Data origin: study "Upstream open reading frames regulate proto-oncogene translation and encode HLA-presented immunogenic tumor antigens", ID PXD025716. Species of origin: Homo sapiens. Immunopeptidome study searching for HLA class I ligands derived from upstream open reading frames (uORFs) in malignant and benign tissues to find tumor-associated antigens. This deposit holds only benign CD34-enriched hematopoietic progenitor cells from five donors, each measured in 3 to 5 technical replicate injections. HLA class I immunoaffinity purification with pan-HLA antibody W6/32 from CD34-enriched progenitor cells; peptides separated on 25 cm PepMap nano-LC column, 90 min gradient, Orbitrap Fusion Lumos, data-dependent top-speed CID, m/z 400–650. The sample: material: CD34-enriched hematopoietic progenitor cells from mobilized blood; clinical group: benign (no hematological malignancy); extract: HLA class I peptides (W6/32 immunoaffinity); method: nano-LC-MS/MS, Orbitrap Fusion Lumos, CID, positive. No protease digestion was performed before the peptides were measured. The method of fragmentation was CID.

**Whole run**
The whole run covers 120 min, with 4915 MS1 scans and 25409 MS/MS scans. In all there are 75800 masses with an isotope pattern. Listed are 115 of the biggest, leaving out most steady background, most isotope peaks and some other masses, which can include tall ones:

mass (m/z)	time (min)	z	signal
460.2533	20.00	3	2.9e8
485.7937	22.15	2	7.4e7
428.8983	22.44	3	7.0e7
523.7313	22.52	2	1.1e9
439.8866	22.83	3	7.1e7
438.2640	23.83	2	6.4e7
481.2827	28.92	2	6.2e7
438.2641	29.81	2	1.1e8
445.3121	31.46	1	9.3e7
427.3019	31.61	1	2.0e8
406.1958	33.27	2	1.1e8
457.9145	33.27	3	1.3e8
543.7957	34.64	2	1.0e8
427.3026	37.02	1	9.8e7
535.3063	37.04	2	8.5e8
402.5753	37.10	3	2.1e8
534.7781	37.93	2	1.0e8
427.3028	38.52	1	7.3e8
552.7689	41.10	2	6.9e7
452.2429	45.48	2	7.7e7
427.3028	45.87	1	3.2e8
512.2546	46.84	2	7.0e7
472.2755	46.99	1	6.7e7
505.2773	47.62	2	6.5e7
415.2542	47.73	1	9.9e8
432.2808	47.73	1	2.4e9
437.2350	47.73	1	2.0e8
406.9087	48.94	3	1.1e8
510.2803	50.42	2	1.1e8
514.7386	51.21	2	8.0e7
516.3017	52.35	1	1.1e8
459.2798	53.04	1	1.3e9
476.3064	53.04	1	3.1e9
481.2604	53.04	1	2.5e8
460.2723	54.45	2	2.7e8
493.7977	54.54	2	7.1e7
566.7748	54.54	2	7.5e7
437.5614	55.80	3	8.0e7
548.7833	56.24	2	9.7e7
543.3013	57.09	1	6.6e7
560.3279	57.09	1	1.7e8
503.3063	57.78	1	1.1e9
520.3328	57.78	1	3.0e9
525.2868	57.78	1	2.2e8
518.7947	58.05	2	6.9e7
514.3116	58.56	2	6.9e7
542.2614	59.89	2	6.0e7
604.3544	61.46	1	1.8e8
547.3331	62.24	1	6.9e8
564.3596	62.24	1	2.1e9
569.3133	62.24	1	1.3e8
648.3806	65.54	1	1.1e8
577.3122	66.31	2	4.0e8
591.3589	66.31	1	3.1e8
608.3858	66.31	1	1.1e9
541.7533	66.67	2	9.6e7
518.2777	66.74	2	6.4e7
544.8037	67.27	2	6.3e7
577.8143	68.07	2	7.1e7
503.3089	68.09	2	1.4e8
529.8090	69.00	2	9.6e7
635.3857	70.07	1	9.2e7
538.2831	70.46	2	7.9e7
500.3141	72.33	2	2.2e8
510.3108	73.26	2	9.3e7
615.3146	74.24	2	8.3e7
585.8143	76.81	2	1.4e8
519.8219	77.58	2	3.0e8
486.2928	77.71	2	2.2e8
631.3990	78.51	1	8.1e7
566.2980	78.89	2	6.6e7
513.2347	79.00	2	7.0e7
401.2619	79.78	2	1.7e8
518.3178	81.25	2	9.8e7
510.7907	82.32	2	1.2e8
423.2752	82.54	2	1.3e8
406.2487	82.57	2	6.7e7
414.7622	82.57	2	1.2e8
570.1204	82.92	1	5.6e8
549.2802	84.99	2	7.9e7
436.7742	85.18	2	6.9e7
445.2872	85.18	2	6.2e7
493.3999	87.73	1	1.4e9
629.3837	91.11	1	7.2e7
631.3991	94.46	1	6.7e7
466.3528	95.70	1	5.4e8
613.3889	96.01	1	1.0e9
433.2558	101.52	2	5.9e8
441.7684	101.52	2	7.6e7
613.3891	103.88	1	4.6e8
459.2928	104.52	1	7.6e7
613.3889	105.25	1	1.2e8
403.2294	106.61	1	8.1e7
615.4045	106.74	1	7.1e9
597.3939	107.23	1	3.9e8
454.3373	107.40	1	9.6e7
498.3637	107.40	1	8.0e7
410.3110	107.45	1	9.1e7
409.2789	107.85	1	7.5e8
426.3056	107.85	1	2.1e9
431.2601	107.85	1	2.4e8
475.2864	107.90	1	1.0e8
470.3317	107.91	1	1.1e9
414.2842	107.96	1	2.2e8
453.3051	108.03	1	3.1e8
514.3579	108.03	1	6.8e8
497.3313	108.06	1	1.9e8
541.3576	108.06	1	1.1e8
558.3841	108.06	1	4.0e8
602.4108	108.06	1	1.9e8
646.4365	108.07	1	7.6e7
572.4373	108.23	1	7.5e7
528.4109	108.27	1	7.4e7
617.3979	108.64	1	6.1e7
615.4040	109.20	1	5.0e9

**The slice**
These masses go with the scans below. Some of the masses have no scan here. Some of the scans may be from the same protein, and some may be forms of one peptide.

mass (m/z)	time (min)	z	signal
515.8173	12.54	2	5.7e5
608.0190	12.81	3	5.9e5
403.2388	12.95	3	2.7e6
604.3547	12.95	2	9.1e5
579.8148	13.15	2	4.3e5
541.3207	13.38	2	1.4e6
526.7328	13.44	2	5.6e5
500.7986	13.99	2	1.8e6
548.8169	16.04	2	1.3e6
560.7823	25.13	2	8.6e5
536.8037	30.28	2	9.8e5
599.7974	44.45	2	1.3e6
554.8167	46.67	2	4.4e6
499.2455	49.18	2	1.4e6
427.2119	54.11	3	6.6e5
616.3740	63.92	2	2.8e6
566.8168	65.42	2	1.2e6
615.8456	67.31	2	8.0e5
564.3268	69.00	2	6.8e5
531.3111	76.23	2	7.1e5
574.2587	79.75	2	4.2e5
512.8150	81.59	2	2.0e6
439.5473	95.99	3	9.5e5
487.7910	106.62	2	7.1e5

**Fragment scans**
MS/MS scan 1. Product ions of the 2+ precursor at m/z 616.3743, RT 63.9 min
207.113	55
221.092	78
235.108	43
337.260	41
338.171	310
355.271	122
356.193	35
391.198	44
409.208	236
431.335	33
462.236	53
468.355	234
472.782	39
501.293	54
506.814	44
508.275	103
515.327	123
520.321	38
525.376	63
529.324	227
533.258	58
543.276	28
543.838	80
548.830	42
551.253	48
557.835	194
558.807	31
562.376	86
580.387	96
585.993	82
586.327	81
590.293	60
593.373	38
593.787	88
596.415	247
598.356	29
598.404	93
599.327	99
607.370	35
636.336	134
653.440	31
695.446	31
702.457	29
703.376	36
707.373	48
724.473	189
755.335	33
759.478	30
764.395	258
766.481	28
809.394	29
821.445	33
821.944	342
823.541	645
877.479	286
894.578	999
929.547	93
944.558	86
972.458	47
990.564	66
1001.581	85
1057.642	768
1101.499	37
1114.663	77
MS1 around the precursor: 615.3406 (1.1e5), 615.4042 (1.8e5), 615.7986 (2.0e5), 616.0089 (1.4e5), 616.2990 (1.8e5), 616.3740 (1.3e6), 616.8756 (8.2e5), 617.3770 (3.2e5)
Likeliest peptide: KLLLGAGAVAYGV (99%)
Fragment annotation:
207.113 internal AY-CO
221.092 internal YG
235.108 internal AY
337.260 b3-H2O
338.171 y3
355.271 b3
391.198 y4-H2O
409.208 y4
468.355 b4
508.275 y5
520.321 b11-H2O²⁺
525.376 b5
529.324 b11²⁺
548.830 b12-H2O²⁺
557.835 b12²⁺
596.415 b6
607.370 precursor-H2O²⁺
636.336 y7
653.440 b7
707.373 y8
724.473 b8
764.395 y9
823.541 b9
877.479 y10
894.578 b10
990.564 y11
1057.642 b11
1114.663 b12

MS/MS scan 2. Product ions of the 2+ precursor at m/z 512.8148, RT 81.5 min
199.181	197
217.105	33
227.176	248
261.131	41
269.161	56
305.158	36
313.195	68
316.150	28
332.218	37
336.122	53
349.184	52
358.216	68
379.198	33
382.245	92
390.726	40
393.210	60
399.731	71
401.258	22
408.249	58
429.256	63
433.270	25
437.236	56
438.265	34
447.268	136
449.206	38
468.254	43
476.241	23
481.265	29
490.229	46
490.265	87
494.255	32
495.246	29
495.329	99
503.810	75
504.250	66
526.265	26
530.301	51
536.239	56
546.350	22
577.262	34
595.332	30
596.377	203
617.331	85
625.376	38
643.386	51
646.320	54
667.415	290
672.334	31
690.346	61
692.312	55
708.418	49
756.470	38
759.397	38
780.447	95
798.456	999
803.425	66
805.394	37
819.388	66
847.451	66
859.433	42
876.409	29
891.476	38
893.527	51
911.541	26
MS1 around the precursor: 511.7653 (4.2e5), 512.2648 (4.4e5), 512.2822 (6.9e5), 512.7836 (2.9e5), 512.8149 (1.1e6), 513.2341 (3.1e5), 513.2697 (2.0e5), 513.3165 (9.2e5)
Likeliest peptide: LLMATILHL (99%)
Fragment annotation:
199.181 a2
227.176 b2
269.161 y2
358.216 b3
382.245 y3
390.726 y7-H2O²⁺
399.731 y7²⁺
401.258 a4
429.256 b4
438.265 b8-H2O²⁺
447.268 b8²⁺
495.329 y4
503.810 precursor-H2O²⁺
530.301 b5
596.377 y5
625.376 b6-H2O
643.386 b6
667.415 y6
756.470 b7
780.447 y7-H2O
798.456 y7
893.527 b8
911.541 y8
Likely co-fragmented peptide: SMMQTLLTV/2 at m/z 512.26, with y3 332.218, y5 546.350, b6 692.312, b7 805.394

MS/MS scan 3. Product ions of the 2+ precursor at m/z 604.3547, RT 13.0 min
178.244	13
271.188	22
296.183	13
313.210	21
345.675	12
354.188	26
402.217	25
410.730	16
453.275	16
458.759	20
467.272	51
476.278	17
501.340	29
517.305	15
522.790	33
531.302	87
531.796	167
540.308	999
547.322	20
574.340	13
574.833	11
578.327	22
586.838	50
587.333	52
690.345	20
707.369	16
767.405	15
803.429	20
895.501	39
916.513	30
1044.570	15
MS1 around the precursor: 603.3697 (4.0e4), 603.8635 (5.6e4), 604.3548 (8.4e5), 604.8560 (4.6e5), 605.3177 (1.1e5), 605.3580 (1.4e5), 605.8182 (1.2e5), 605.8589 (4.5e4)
Likeliest peptide: RRHQELLQK (99%)
Fragment annotation:
296.183 b2-NH3
313.210 b2
345.675 b5-NH3²⁺
354.188 b5²⁺
402.217 b6-NH3²⁺
410.730 b6²⁺
458.759 b7-NH3²⁺
467.272 b7²⁺
501.340 y4
522.790 b8-NH3²⁺
531.302 b8²⁺
578.327 b4
690.345 b5-NH3
707.369 b5
803.429 b6-NH3
895.501 y7
916.513 b7-NH3
1044.570 b8-NH3

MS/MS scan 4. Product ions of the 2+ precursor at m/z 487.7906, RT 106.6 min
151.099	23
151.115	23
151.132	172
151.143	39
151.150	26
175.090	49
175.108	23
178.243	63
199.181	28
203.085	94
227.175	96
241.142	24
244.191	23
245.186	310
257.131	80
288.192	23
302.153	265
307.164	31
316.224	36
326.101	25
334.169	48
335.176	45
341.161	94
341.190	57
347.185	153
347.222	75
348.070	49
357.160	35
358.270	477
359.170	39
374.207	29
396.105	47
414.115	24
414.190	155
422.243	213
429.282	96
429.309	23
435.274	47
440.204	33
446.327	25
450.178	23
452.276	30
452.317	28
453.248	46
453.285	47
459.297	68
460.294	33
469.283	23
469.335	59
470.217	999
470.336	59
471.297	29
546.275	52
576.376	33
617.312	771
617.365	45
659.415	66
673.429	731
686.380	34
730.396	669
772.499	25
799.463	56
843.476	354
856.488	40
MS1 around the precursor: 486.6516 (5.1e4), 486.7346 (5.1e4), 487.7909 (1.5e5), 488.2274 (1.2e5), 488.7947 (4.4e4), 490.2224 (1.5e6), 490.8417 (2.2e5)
Likeliest peptide: AMVPFAILL (99%)
Fragment annotation:
175.090 a2
203.085 b2
227.175 y2-H2O
245.186 y2
302.153 b3
358.270 y3
429.309 y4
546.275 b5
576.376 y5
617.312 b6
673.429 y6
730.396 b7
772.499 y7
843.476 b8

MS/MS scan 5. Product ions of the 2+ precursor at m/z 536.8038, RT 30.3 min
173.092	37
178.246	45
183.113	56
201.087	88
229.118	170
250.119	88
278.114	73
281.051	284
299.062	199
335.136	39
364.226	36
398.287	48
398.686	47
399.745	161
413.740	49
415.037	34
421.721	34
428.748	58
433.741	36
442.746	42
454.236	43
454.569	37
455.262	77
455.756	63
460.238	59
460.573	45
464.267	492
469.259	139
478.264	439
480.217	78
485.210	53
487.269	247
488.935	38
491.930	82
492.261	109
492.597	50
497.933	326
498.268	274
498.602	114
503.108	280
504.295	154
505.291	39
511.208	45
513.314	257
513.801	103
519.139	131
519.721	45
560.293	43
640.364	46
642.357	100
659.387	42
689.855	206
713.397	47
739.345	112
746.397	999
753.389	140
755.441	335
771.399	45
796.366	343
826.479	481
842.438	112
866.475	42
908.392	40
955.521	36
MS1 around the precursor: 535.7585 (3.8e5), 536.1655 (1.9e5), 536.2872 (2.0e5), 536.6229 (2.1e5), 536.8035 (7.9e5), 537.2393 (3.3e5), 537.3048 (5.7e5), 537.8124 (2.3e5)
Likeliest peptide: RLKDEIAEV (99%)
Fragment annotation:
229.118 y2-H2O
398.287 b3
413.740 b7²⁺
469.259 b8-H2O²⁺
478.264 b8²⁺
513.314 b4
560.293 y5
642.357 b5
755.441 b6
826.479 b7
955.521 b8

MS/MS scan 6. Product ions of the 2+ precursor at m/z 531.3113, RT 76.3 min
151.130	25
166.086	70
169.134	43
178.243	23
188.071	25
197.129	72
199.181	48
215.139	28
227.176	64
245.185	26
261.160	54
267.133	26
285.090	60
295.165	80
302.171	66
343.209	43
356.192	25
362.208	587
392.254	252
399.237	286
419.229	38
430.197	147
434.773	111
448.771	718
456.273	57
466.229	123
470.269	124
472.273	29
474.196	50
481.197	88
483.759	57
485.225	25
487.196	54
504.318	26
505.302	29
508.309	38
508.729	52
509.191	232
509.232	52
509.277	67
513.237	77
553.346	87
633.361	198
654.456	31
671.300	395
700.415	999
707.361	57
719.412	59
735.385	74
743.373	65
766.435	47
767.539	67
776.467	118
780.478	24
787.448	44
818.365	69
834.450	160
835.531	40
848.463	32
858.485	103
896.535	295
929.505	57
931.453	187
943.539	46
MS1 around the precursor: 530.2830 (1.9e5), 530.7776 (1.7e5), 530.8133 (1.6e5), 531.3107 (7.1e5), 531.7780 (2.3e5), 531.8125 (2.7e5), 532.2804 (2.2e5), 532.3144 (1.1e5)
Likeliest peptide: SRVPLFPVF (99%)
Fragment annotation:
166.086 y1
169.134 internal VP-CO
197.129 internal VP
261.160 internal LF
343.209 b3
362.208 y3
399.237 b7²⁺
448.771 b8²⁺
509.277 y4
553.346 b5
700.415 b6
719.412 y6
896.535 b8
Likely co-fragmented peptide: NLQEGEFLL/2 at m/z 531.78, with y2 245.185, b3 356.192, y3 392.254, b6 671.300, y6 707.361, b7 818.365, b8 931.453

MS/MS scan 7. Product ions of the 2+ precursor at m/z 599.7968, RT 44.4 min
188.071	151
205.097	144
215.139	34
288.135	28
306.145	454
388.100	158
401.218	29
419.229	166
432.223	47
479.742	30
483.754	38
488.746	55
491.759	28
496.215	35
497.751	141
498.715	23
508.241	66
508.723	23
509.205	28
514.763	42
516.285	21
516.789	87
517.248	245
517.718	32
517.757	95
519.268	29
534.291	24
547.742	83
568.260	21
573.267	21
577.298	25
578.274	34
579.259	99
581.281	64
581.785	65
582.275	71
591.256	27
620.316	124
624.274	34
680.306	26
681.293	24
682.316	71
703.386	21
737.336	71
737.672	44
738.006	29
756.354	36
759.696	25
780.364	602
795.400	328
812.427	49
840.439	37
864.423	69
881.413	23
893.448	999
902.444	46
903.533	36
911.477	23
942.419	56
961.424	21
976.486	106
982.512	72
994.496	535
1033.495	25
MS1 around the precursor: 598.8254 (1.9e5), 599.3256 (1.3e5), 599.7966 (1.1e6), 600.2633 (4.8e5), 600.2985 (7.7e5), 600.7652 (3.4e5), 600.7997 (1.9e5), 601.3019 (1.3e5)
Likeliest peptide: SEAAHQGVITW (99%)
Fragment annotation:
205.097 y1
215.139 internal IT
288.135 y2-H2O
306.145 y2
401.218 y3-H2O
419.229 y3
488.746 b10-H2O²⁺
491.759 y9²⁺
496.215 b5
497.751 b10²⁺
624.274 b6
681.293 b7
780.364 b8
840.439 y7
893.448 b9
911.477 y8
976.486 b10-H2O
982.512 y9
994.496 b10
Likely co-fragmented peptide: RYAQTPANMF/2 at m/z 599.79, with b4 519.268, y5 579.259, b5 620.316, y6 680.306, b8 902.444, b9 1033.495

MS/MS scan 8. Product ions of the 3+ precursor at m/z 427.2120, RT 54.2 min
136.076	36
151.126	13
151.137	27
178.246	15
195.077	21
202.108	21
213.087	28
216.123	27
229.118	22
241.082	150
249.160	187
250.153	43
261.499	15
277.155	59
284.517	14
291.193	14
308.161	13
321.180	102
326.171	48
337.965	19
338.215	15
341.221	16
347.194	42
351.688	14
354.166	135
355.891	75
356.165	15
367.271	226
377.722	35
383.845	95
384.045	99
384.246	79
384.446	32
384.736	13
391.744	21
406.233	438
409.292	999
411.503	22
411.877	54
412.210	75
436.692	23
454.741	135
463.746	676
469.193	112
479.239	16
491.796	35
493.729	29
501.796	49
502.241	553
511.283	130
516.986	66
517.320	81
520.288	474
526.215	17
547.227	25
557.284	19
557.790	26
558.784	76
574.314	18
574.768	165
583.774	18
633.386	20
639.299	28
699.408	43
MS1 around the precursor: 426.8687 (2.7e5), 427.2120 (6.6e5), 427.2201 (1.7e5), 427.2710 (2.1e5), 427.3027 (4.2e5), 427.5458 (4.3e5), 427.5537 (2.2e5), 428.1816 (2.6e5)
Likeliest peptide: YIWDRHYNI (99%)
Fragment annotation:
136.076 Y immonium
229.118 y2-NH3
249.160 a2
277.155 b2
351.688 y5²⁺
493.729 y7-NH3²⁺
502.241 y7²⁺
558.784 y8²⁺
574.768 b8²⁺

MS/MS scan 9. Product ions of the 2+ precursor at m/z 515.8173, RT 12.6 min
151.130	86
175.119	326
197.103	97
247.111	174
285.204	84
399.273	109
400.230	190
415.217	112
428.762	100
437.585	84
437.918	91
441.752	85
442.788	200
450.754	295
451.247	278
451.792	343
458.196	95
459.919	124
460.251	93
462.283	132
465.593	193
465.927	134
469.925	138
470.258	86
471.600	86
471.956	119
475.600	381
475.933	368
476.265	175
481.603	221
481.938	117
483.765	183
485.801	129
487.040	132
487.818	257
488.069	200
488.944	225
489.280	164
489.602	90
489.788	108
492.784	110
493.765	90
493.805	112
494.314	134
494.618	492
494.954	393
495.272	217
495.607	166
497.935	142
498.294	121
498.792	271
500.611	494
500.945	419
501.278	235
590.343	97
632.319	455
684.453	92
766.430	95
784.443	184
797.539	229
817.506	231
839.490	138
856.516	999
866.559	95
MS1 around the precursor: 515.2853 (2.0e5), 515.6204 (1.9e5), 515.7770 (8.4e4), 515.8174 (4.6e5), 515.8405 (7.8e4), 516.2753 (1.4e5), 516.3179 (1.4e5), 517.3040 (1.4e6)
Likeliest peptide: GRVKTWKR (70%)
Fragment annotation:
175.119 y1
197.103 b2-NH3
285.204 a3
428.762 b7²⁺
590.343 y4
817.506 y6
839.490 b7-NH3
856.516 b7

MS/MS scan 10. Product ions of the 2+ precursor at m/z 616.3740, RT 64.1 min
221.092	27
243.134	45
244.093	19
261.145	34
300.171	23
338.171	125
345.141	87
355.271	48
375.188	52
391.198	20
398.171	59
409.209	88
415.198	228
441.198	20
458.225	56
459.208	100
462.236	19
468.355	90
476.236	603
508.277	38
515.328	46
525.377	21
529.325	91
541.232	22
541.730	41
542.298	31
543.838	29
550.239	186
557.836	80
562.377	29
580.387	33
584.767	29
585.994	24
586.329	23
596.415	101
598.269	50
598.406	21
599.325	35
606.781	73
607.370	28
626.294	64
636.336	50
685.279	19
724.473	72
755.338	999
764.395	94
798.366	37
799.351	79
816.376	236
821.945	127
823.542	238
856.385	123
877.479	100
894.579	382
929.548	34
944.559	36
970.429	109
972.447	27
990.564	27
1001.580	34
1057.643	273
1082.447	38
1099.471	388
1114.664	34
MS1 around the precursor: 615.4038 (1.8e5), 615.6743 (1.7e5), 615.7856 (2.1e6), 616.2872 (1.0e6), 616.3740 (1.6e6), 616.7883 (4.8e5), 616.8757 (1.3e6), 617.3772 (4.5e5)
Same precursor as scan 1 and at about the same time. Shared peaks include that scan's b12²⁺, y3, y4, y5, y7, y9, y10 and y11.
Likeliest peptide: KLLLGAGAVAYGV (99%)
Fragment annotation:
338.171 y3
355.271 b3
391.198 y4-H2O
409.209 y4
468.355 b4
508.277 y5
525.377 b5
529.325 b11²⁺
557.836 b12²⁺
596.415 b6
607.370 precursor-H2O²⁺
636.336 y7
724.473 b8
764.395 y9
823.542 b9
877.479 y10
894.579 b10
990.564 y11
1057.643 b11
1114.664 b12
Likely co-fragmented peptide: WLDPNETNEI/2 at m/z 615.78, with y2 261.145, b2 300.171, y3 375.188, b3 415.198, y4 476.236, b5 626.294, b6 755.338, y7 816.376, b7 856.385, b8 970.429, b9 1099.471

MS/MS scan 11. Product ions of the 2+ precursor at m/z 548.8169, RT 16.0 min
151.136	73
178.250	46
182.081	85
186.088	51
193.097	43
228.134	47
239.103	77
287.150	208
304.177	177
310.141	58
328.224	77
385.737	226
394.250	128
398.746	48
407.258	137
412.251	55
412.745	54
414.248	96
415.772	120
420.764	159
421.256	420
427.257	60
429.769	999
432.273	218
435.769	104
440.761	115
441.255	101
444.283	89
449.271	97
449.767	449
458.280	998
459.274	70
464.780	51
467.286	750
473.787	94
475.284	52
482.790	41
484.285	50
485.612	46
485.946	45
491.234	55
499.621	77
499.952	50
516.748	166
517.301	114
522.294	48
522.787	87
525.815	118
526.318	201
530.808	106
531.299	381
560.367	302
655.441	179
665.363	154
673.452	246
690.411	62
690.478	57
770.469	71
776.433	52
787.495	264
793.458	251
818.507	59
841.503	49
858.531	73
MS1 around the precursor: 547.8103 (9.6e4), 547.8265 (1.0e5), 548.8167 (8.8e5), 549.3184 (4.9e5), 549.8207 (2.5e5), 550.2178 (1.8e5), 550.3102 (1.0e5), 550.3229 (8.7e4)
Likeliest peptide: FRKKLNAGY (99%)
Fragment annotation:
182.081 y1
186.088 internal NA
228.134 internal LN
239.103 y2
287.150 b2-NH3
304.177 b2
310.141 y3
328.224 b5-H2O²⁺
385.737 b6-NH3²⁺
394.250 b6²⁺
420.764 b7-H2O²⁺
421.256 b7-NH3²⁺
429.769 b7²⁺
432.273 b3
449.271 b8-H2O²⁺
449.767 b8-NH3²⁺
458.280 b8²⁺
475.284 y8²⁺
560.367 b4
655.441 b5-H2O
665.363 y6
673.452 b5
770.469 b6-NH3
776.433 y7-NH3
787.495 b6
793.458 y7
841.503 b7-NH3
858.531 b7

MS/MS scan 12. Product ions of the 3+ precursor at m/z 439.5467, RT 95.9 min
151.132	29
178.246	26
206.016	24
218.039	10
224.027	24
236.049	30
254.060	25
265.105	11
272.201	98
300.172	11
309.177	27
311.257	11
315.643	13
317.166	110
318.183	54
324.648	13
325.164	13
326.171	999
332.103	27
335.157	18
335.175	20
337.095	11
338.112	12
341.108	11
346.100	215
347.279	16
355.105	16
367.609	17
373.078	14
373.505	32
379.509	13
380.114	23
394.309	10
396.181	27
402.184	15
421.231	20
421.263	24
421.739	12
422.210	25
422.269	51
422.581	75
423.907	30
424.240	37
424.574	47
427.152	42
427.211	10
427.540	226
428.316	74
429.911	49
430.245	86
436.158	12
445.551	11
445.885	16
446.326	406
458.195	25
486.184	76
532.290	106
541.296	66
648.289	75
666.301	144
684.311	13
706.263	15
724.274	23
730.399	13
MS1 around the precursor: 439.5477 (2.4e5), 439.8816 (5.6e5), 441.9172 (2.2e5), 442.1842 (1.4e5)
Likeliest peptide: unknown

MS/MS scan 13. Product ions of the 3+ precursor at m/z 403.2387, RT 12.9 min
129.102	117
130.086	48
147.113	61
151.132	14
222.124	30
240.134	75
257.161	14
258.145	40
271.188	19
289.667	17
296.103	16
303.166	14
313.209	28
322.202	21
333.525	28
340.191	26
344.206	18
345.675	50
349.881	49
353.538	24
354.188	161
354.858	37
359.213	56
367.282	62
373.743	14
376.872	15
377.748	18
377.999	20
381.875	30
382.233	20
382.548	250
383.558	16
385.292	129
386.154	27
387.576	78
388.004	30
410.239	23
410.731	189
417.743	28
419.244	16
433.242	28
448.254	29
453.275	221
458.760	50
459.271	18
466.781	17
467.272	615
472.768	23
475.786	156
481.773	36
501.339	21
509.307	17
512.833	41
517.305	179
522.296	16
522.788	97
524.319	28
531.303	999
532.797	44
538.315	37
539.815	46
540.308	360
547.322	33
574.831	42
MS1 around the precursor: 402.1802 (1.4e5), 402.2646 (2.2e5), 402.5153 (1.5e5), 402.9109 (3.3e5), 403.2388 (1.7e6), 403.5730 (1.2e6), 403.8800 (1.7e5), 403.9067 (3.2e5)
Same neutral mass as scan 3, in a different charge state and at about the same time. Recurring here: that scan's b2, b5²⁺, b6²⁺, b7²⁺, b8²⁺ and y4.
Likeliest peptide: RRHQELLQK (99%)
Fragment annotation:
129.102 y1-H2O
130.086 y1-NH3
147.113 y1
257.161 y2-H2O
258.145 y2-NH3
289.667 b4²⁺
313.209 b2
345.675 b5-NH3²⁺
354.188 b5²⁺
410.731 b6²⁺
433.242 b3-NH3
448.254 y7²⁺
458.760 b7-NH3²⁺
467.272 b7²⁺
501.339 y4
522.296 b8-H2O²⁺
522.788 b8-NH3²⁺
531.303 b8²⁺

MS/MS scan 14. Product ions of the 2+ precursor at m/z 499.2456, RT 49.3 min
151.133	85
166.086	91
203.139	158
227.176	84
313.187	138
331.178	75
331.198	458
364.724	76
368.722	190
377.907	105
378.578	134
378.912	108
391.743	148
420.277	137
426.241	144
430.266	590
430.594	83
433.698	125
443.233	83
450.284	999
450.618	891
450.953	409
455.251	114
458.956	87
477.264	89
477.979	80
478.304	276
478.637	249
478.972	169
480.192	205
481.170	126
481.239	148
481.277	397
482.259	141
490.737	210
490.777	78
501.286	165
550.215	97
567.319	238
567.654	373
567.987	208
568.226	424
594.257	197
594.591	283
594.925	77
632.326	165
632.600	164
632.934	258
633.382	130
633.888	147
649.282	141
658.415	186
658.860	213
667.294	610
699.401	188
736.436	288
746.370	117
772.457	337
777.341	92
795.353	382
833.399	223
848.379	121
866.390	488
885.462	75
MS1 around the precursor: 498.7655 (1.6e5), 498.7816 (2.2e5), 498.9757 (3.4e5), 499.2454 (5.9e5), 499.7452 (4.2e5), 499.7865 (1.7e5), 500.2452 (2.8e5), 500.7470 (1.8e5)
Likeliest peptide: SYTSEVQAI (99%)
Fragment annotation:
203.139 y2
313.187 y3-H2O
331.198 y3
430.266 y4
490.737 precursor-NH3²⁺
550.215 b5-H2O
568.226 b5
649.282 b6-H2O
667.294 b6
777.341 b7-H2O
795.353 b7
848.379 b8-H2O
866.390 b8

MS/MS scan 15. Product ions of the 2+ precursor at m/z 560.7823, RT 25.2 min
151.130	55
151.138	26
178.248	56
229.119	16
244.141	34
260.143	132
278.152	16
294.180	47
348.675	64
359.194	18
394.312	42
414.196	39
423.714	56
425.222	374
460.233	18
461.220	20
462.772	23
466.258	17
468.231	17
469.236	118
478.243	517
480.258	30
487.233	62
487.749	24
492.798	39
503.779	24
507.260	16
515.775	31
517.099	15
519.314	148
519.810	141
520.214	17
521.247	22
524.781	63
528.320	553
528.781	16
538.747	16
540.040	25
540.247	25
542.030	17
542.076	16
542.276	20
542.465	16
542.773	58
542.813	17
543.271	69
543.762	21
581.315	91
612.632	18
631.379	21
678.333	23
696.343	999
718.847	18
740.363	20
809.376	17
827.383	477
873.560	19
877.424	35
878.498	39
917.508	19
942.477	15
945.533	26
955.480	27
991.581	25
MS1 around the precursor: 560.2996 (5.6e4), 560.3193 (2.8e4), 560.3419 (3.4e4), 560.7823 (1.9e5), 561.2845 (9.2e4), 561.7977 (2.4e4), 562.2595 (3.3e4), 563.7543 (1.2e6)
Likeliest peptide: SRHSLDMKF (99%)
Fragment annotation:
229.119 internal LD
244.141 b2
260.143 internal MK
294.180 y2
348.675 b6²⁺
414.196 b7²⁺
425.222 y3
468.231 b4
469.236 b8-H2O²⁺
478.243 b8²⁺
540.247 y4
581.315 b5
678.333 b6-H2O
696.343 b6
740.363 y6
809.376 b7-H2O
827.383 b7
877.424 y7
955.480 b8

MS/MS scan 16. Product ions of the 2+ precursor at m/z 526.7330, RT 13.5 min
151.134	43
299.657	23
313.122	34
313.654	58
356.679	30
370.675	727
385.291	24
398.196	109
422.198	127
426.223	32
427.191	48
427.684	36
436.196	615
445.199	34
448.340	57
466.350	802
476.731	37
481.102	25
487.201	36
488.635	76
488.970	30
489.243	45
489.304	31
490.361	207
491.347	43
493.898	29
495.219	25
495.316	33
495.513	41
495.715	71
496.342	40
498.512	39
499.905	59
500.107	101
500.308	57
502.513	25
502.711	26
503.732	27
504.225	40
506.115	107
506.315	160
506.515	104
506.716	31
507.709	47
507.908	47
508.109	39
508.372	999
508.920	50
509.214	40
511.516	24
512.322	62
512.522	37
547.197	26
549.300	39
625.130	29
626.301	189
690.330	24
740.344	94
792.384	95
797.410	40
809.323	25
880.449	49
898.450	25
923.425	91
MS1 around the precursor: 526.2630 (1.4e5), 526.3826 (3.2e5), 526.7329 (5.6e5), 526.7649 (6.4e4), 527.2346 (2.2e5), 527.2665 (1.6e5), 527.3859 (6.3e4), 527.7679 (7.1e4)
Likeliest peptide: SRSGTHNMY (99%)
Fragment annotation:
313.122 y2
313.654 b6²⁺
370.675 b7²⁺
427.191 b8-H2O²⁺
427.684 b8-NH3²⁺
436.196 b8²⁺
489.243 b5
547.197 y4-NH3
626.301 b6
740.344 b7
809.323 y7

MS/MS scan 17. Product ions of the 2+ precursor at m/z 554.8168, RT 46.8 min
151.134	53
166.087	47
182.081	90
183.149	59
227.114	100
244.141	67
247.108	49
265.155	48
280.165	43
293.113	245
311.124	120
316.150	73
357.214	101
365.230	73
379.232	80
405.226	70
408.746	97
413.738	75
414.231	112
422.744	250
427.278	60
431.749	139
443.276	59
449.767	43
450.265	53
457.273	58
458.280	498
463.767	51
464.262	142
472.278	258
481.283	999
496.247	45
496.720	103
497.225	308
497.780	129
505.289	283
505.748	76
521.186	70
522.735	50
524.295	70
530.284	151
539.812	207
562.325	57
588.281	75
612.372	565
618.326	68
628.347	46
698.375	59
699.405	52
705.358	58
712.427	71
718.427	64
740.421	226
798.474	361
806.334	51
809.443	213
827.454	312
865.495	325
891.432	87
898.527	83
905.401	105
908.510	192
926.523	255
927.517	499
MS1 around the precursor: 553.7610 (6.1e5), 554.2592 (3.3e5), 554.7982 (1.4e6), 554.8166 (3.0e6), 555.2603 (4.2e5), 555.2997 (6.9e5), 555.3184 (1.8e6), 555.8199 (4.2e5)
Likeliest peptide: SRFRPISVF (99%)
Fragment annotation:
166.087 y1
227.114 b2-NH3
244.141 b2
265.155 y2
379.232 b6²⁺
413.738 b7-H2O²⁺
414.231 b7-NH3²⁺
422.744 b7²⁺
463.767 b8-NH3²⁺
472.278 b8²⁺
530.284 b4-NH3
562.325 y5
718.427 y6
740.421 b6-NH3
827.454 b7-NH3
865.495 y7
926.523 b8-NH3
Likely co-fragmented peptide: AEGKLISVEY/2 at m/z 554.80, with y1 182.081, y2 311.124, y4 497.225, b6 612.372, b7 699.405, b8 798.474, y8 908.510, b9 927.517

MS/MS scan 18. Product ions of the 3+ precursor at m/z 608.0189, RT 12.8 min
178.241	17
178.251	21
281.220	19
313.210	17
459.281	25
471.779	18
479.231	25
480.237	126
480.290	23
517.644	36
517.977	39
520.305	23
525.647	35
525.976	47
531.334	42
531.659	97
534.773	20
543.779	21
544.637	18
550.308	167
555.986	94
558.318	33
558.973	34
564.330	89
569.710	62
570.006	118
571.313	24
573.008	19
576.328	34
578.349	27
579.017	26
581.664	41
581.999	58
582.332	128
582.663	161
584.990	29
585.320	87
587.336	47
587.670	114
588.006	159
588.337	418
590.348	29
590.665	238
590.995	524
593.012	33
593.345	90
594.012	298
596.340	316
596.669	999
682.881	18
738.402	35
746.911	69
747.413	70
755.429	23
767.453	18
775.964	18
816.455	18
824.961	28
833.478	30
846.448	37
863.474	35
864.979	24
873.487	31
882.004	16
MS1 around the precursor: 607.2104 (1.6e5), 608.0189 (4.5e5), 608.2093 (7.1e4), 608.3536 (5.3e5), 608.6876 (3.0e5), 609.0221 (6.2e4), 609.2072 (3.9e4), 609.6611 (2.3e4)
Likeliest peptide: no reliable match

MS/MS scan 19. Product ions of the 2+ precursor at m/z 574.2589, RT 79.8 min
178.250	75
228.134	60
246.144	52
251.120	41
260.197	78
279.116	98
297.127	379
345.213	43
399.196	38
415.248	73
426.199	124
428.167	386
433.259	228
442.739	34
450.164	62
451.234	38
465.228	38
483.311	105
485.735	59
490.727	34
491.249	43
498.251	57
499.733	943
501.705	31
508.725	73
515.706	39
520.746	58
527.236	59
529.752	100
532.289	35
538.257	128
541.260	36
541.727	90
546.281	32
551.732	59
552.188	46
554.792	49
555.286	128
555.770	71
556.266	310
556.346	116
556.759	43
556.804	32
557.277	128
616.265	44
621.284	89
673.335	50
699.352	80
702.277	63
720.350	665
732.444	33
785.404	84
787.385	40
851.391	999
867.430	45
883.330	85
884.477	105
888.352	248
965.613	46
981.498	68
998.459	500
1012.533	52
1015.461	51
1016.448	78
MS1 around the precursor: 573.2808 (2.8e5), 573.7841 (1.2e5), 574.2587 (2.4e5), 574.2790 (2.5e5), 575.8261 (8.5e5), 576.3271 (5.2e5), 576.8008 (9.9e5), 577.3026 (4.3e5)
Likeliest peptide: RFDMAVMFM (99%)
Fragment annotation:
279.116 y2-H2O
297.127 y2
426.199 b7²⁺
428.167 y3
490.727 b8-H2O²⁺
499.733 b8²⁺
527.236 y4
621.284 b5
720.350 b6
851.391 b7
998.459 b8

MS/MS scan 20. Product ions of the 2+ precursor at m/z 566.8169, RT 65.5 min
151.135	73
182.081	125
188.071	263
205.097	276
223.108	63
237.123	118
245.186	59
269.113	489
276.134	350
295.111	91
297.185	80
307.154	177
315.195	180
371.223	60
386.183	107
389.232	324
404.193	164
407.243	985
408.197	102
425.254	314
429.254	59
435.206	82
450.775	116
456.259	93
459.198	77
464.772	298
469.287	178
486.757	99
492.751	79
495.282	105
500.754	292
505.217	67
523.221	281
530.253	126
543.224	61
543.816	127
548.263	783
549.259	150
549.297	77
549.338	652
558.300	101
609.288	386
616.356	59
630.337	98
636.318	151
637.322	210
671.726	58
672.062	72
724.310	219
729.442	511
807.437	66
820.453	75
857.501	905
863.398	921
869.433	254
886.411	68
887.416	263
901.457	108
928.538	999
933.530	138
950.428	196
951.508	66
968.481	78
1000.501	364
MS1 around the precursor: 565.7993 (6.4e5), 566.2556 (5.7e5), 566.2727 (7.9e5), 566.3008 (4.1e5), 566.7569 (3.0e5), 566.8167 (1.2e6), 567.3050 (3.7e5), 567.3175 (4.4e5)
Likeliest peptide: AQLRFIQAW (99%)
Fragment annotation:
205.097 y1
276.134 y2
386.183 y3-H2O
404.193 y3
429.254 b7²⁺
456.259 b8-NH3²⁺
464.772 b8²⁺
469.287 b4
558.300 precursor-NH3²⁺
616.356 b5
729.442 b6
820.453 y6
857.501 b7
928.538 b8
933.530 y7

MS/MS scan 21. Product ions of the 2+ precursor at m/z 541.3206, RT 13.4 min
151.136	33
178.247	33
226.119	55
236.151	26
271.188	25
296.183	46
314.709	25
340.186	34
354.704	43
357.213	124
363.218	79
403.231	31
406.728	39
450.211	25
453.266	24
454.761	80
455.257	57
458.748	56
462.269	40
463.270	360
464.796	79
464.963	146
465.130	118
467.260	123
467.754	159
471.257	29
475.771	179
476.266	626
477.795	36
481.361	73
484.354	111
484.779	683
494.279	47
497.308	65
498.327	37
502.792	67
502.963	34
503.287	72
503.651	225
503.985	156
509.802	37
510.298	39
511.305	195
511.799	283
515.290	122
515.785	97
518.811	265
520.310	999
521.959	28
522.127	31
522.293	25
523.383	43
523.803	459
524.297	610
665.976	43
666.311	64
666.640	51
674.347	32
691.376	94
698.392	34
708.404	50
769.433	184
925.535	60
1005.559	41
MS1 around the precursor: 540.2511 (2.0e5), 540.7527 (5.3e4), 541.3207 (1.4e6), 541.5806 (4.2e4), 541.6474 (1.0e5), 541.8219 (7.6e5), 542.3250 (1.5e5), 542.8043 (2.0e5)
Likeliest peptide: RRARANPQL (99%)
Fragment annotation:
296.183 b2-NH3
340.186 y3-NH3
354.704 b6-NH3²⁺
357.213 y3
363.218 b6²⁺
403.231 b7-NH3²⁺
454.761 y8-NH3²⁺
463.270 y8²⁺
467.260 b8-NH3²⁺
471.257 y4
475.771 b8²⁺
698.392 y6
708.404 b6-NH3
769.433 y7
925.535 y8

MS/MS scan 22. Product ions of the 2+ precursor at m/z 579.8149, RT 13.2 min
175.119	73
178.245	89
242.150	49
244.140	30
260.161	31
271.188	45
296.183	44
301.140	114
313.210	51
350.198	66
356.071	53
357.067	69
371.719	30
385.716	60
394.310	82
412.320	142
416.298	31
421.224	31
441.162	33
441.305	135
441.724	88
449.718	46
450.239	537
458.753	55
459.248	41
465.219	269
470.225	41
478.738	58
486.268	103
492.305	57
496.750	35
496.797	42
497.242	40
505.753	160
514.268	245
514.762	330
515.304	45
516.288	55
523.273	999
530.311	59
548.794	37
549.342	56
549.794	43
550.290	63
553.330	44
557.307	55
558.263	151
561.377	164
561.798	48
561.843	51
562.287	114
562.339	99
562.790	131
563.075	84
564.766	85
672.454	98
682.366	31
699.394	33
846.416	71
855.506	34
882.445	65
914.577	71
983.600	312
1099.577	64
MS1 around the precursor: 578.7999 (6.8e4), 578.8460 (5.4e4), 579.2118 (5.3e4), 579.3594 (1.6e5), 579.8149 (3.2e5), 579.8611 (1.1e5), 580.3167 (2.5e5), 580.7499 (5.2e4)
Likeliest peptide: RRKEEAEQL (99%)
Fragment annotation:
242.150 y2-H2O
260.161 y2
296.183 b2-NH3
313.210 b2
350.198 b5²⁺
385.716 b6²⁺
441.305 b3
441.724 b7-NH3²⁺
450.239 b7²⁺
505.753 b8-NH3²⁺
514.268 b8²⁺
682.366 b5-NH3
699.394 b5
846.416 y7
882.445 b7-NH3
Likely co-fragmented peptide: SRIEKQLKR/2 at m/z 579.36, with y1 175.119, b2 244.140, y3 416.298, b4 486.268, y5 672.454, b7 855.506, y7 914.577, b8 983.600

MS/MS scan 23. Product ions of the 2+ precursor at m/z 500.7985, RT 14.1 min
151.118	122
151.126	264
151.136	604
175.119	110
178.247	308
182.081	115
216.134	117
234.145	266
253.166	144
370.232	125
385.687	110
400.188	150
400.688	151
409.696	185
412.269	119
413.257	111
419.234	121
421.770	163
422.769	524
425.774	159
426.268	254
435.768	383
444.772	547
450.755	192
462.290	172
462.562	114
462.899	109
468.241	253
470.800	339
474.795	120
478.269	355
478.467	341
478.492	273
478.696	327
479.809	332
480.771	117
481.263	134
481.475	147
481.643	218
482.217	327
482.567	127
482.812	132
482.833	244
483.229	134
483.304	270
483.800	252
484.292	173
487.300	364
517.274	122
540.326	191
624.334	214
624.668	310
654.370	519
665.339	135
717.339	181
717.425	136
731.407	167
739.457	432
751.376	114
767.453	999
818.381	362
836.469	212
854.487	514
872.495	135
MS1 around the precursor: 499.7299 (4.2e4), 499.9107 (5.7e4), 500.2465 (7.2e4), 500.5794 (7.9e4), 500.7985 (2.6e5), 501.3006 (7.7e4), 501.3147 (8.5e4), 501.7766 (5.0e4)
Likeliest peptide: IRAAQNISK (99%)
Fragment annotation:
216.134 y2-H2O
234.145 y2
253.166 b2-NH3
412.269 b4
419.234 b8-NH3²⁺
540.326 b5
654.370 b6
731.407 y7
739.457 a7
767.453 b7
836.469 b8-H2O
854.487 b8

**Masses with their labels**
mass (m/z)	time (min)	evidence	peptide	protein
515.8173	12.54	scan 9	GRVKTWKR (uncertain)	CYTH1 (or a close relative), if the peptide is right
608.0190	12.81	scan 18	unknown	-
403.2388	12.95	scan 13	RRHQELLQK	INCENP
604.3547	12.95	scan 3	RRHQELLQK	INCENP
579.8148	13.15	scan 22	RRKEEAEQL	INCENP
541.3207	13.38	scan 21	RRARANPQL	APOL2
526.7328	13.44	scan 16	SRSGTHNMY	RPL18A
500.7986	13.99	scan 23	IRAAQNISK	PHB2
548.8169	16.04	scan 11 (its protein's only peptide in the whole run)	FRKKLNAGY	WDHD1 (rests on one peptide)
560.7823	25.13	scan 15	SRHSLDMKF	HIF1A (or a close relative)
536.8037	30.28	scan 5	RLKDEIAEV	CYTH1
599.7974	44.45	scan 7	SEAAHQGVITW	PTPRC
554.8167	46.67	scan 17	SRFRPISVF	DCAF1
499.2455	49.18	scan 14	SYTSEVQAI	FERMT3
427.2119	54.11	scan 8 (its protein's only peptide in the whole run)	YIWDRHYNI	FBXW5 (rests on one peptide)
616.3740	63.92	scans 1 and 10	KLLLGAGAVAYGV	PHB2
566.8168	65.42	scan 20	AQLRFIQAW	FERMT3
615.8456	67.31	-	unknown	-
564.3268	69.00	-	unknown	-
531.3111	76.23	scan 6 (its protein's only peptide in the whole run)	SRVPLFPVF	TMEM38A (rests on one peptide)
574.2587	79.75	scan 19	RFDMAVMFM	RPAP3
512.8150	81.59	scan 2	LLMATILHL	COPB1
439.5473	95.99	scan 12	unknown	-
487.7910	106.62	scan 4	AMVPFAILL	MFSD2B

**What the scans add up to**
- Scans 1, 10 and 23: 2 peptides of Prohibitin-2 (PHB2, Q99623). These scans cover residues 24-36 and 254-262 of its 299 residues.
- Scans 3, 13 and 22: 2 peptides of Inner centromere protein (INCENP, Q9NQS7). These scans cover residues 546-554 and 658-666 of its 918 residues.
- Scans 14 and 20: 2 peptides of Fermitin family homolog 3 (FERMT3, Q86UX7). These scans cover residues 465-473 and 539-547 of its 667 residues.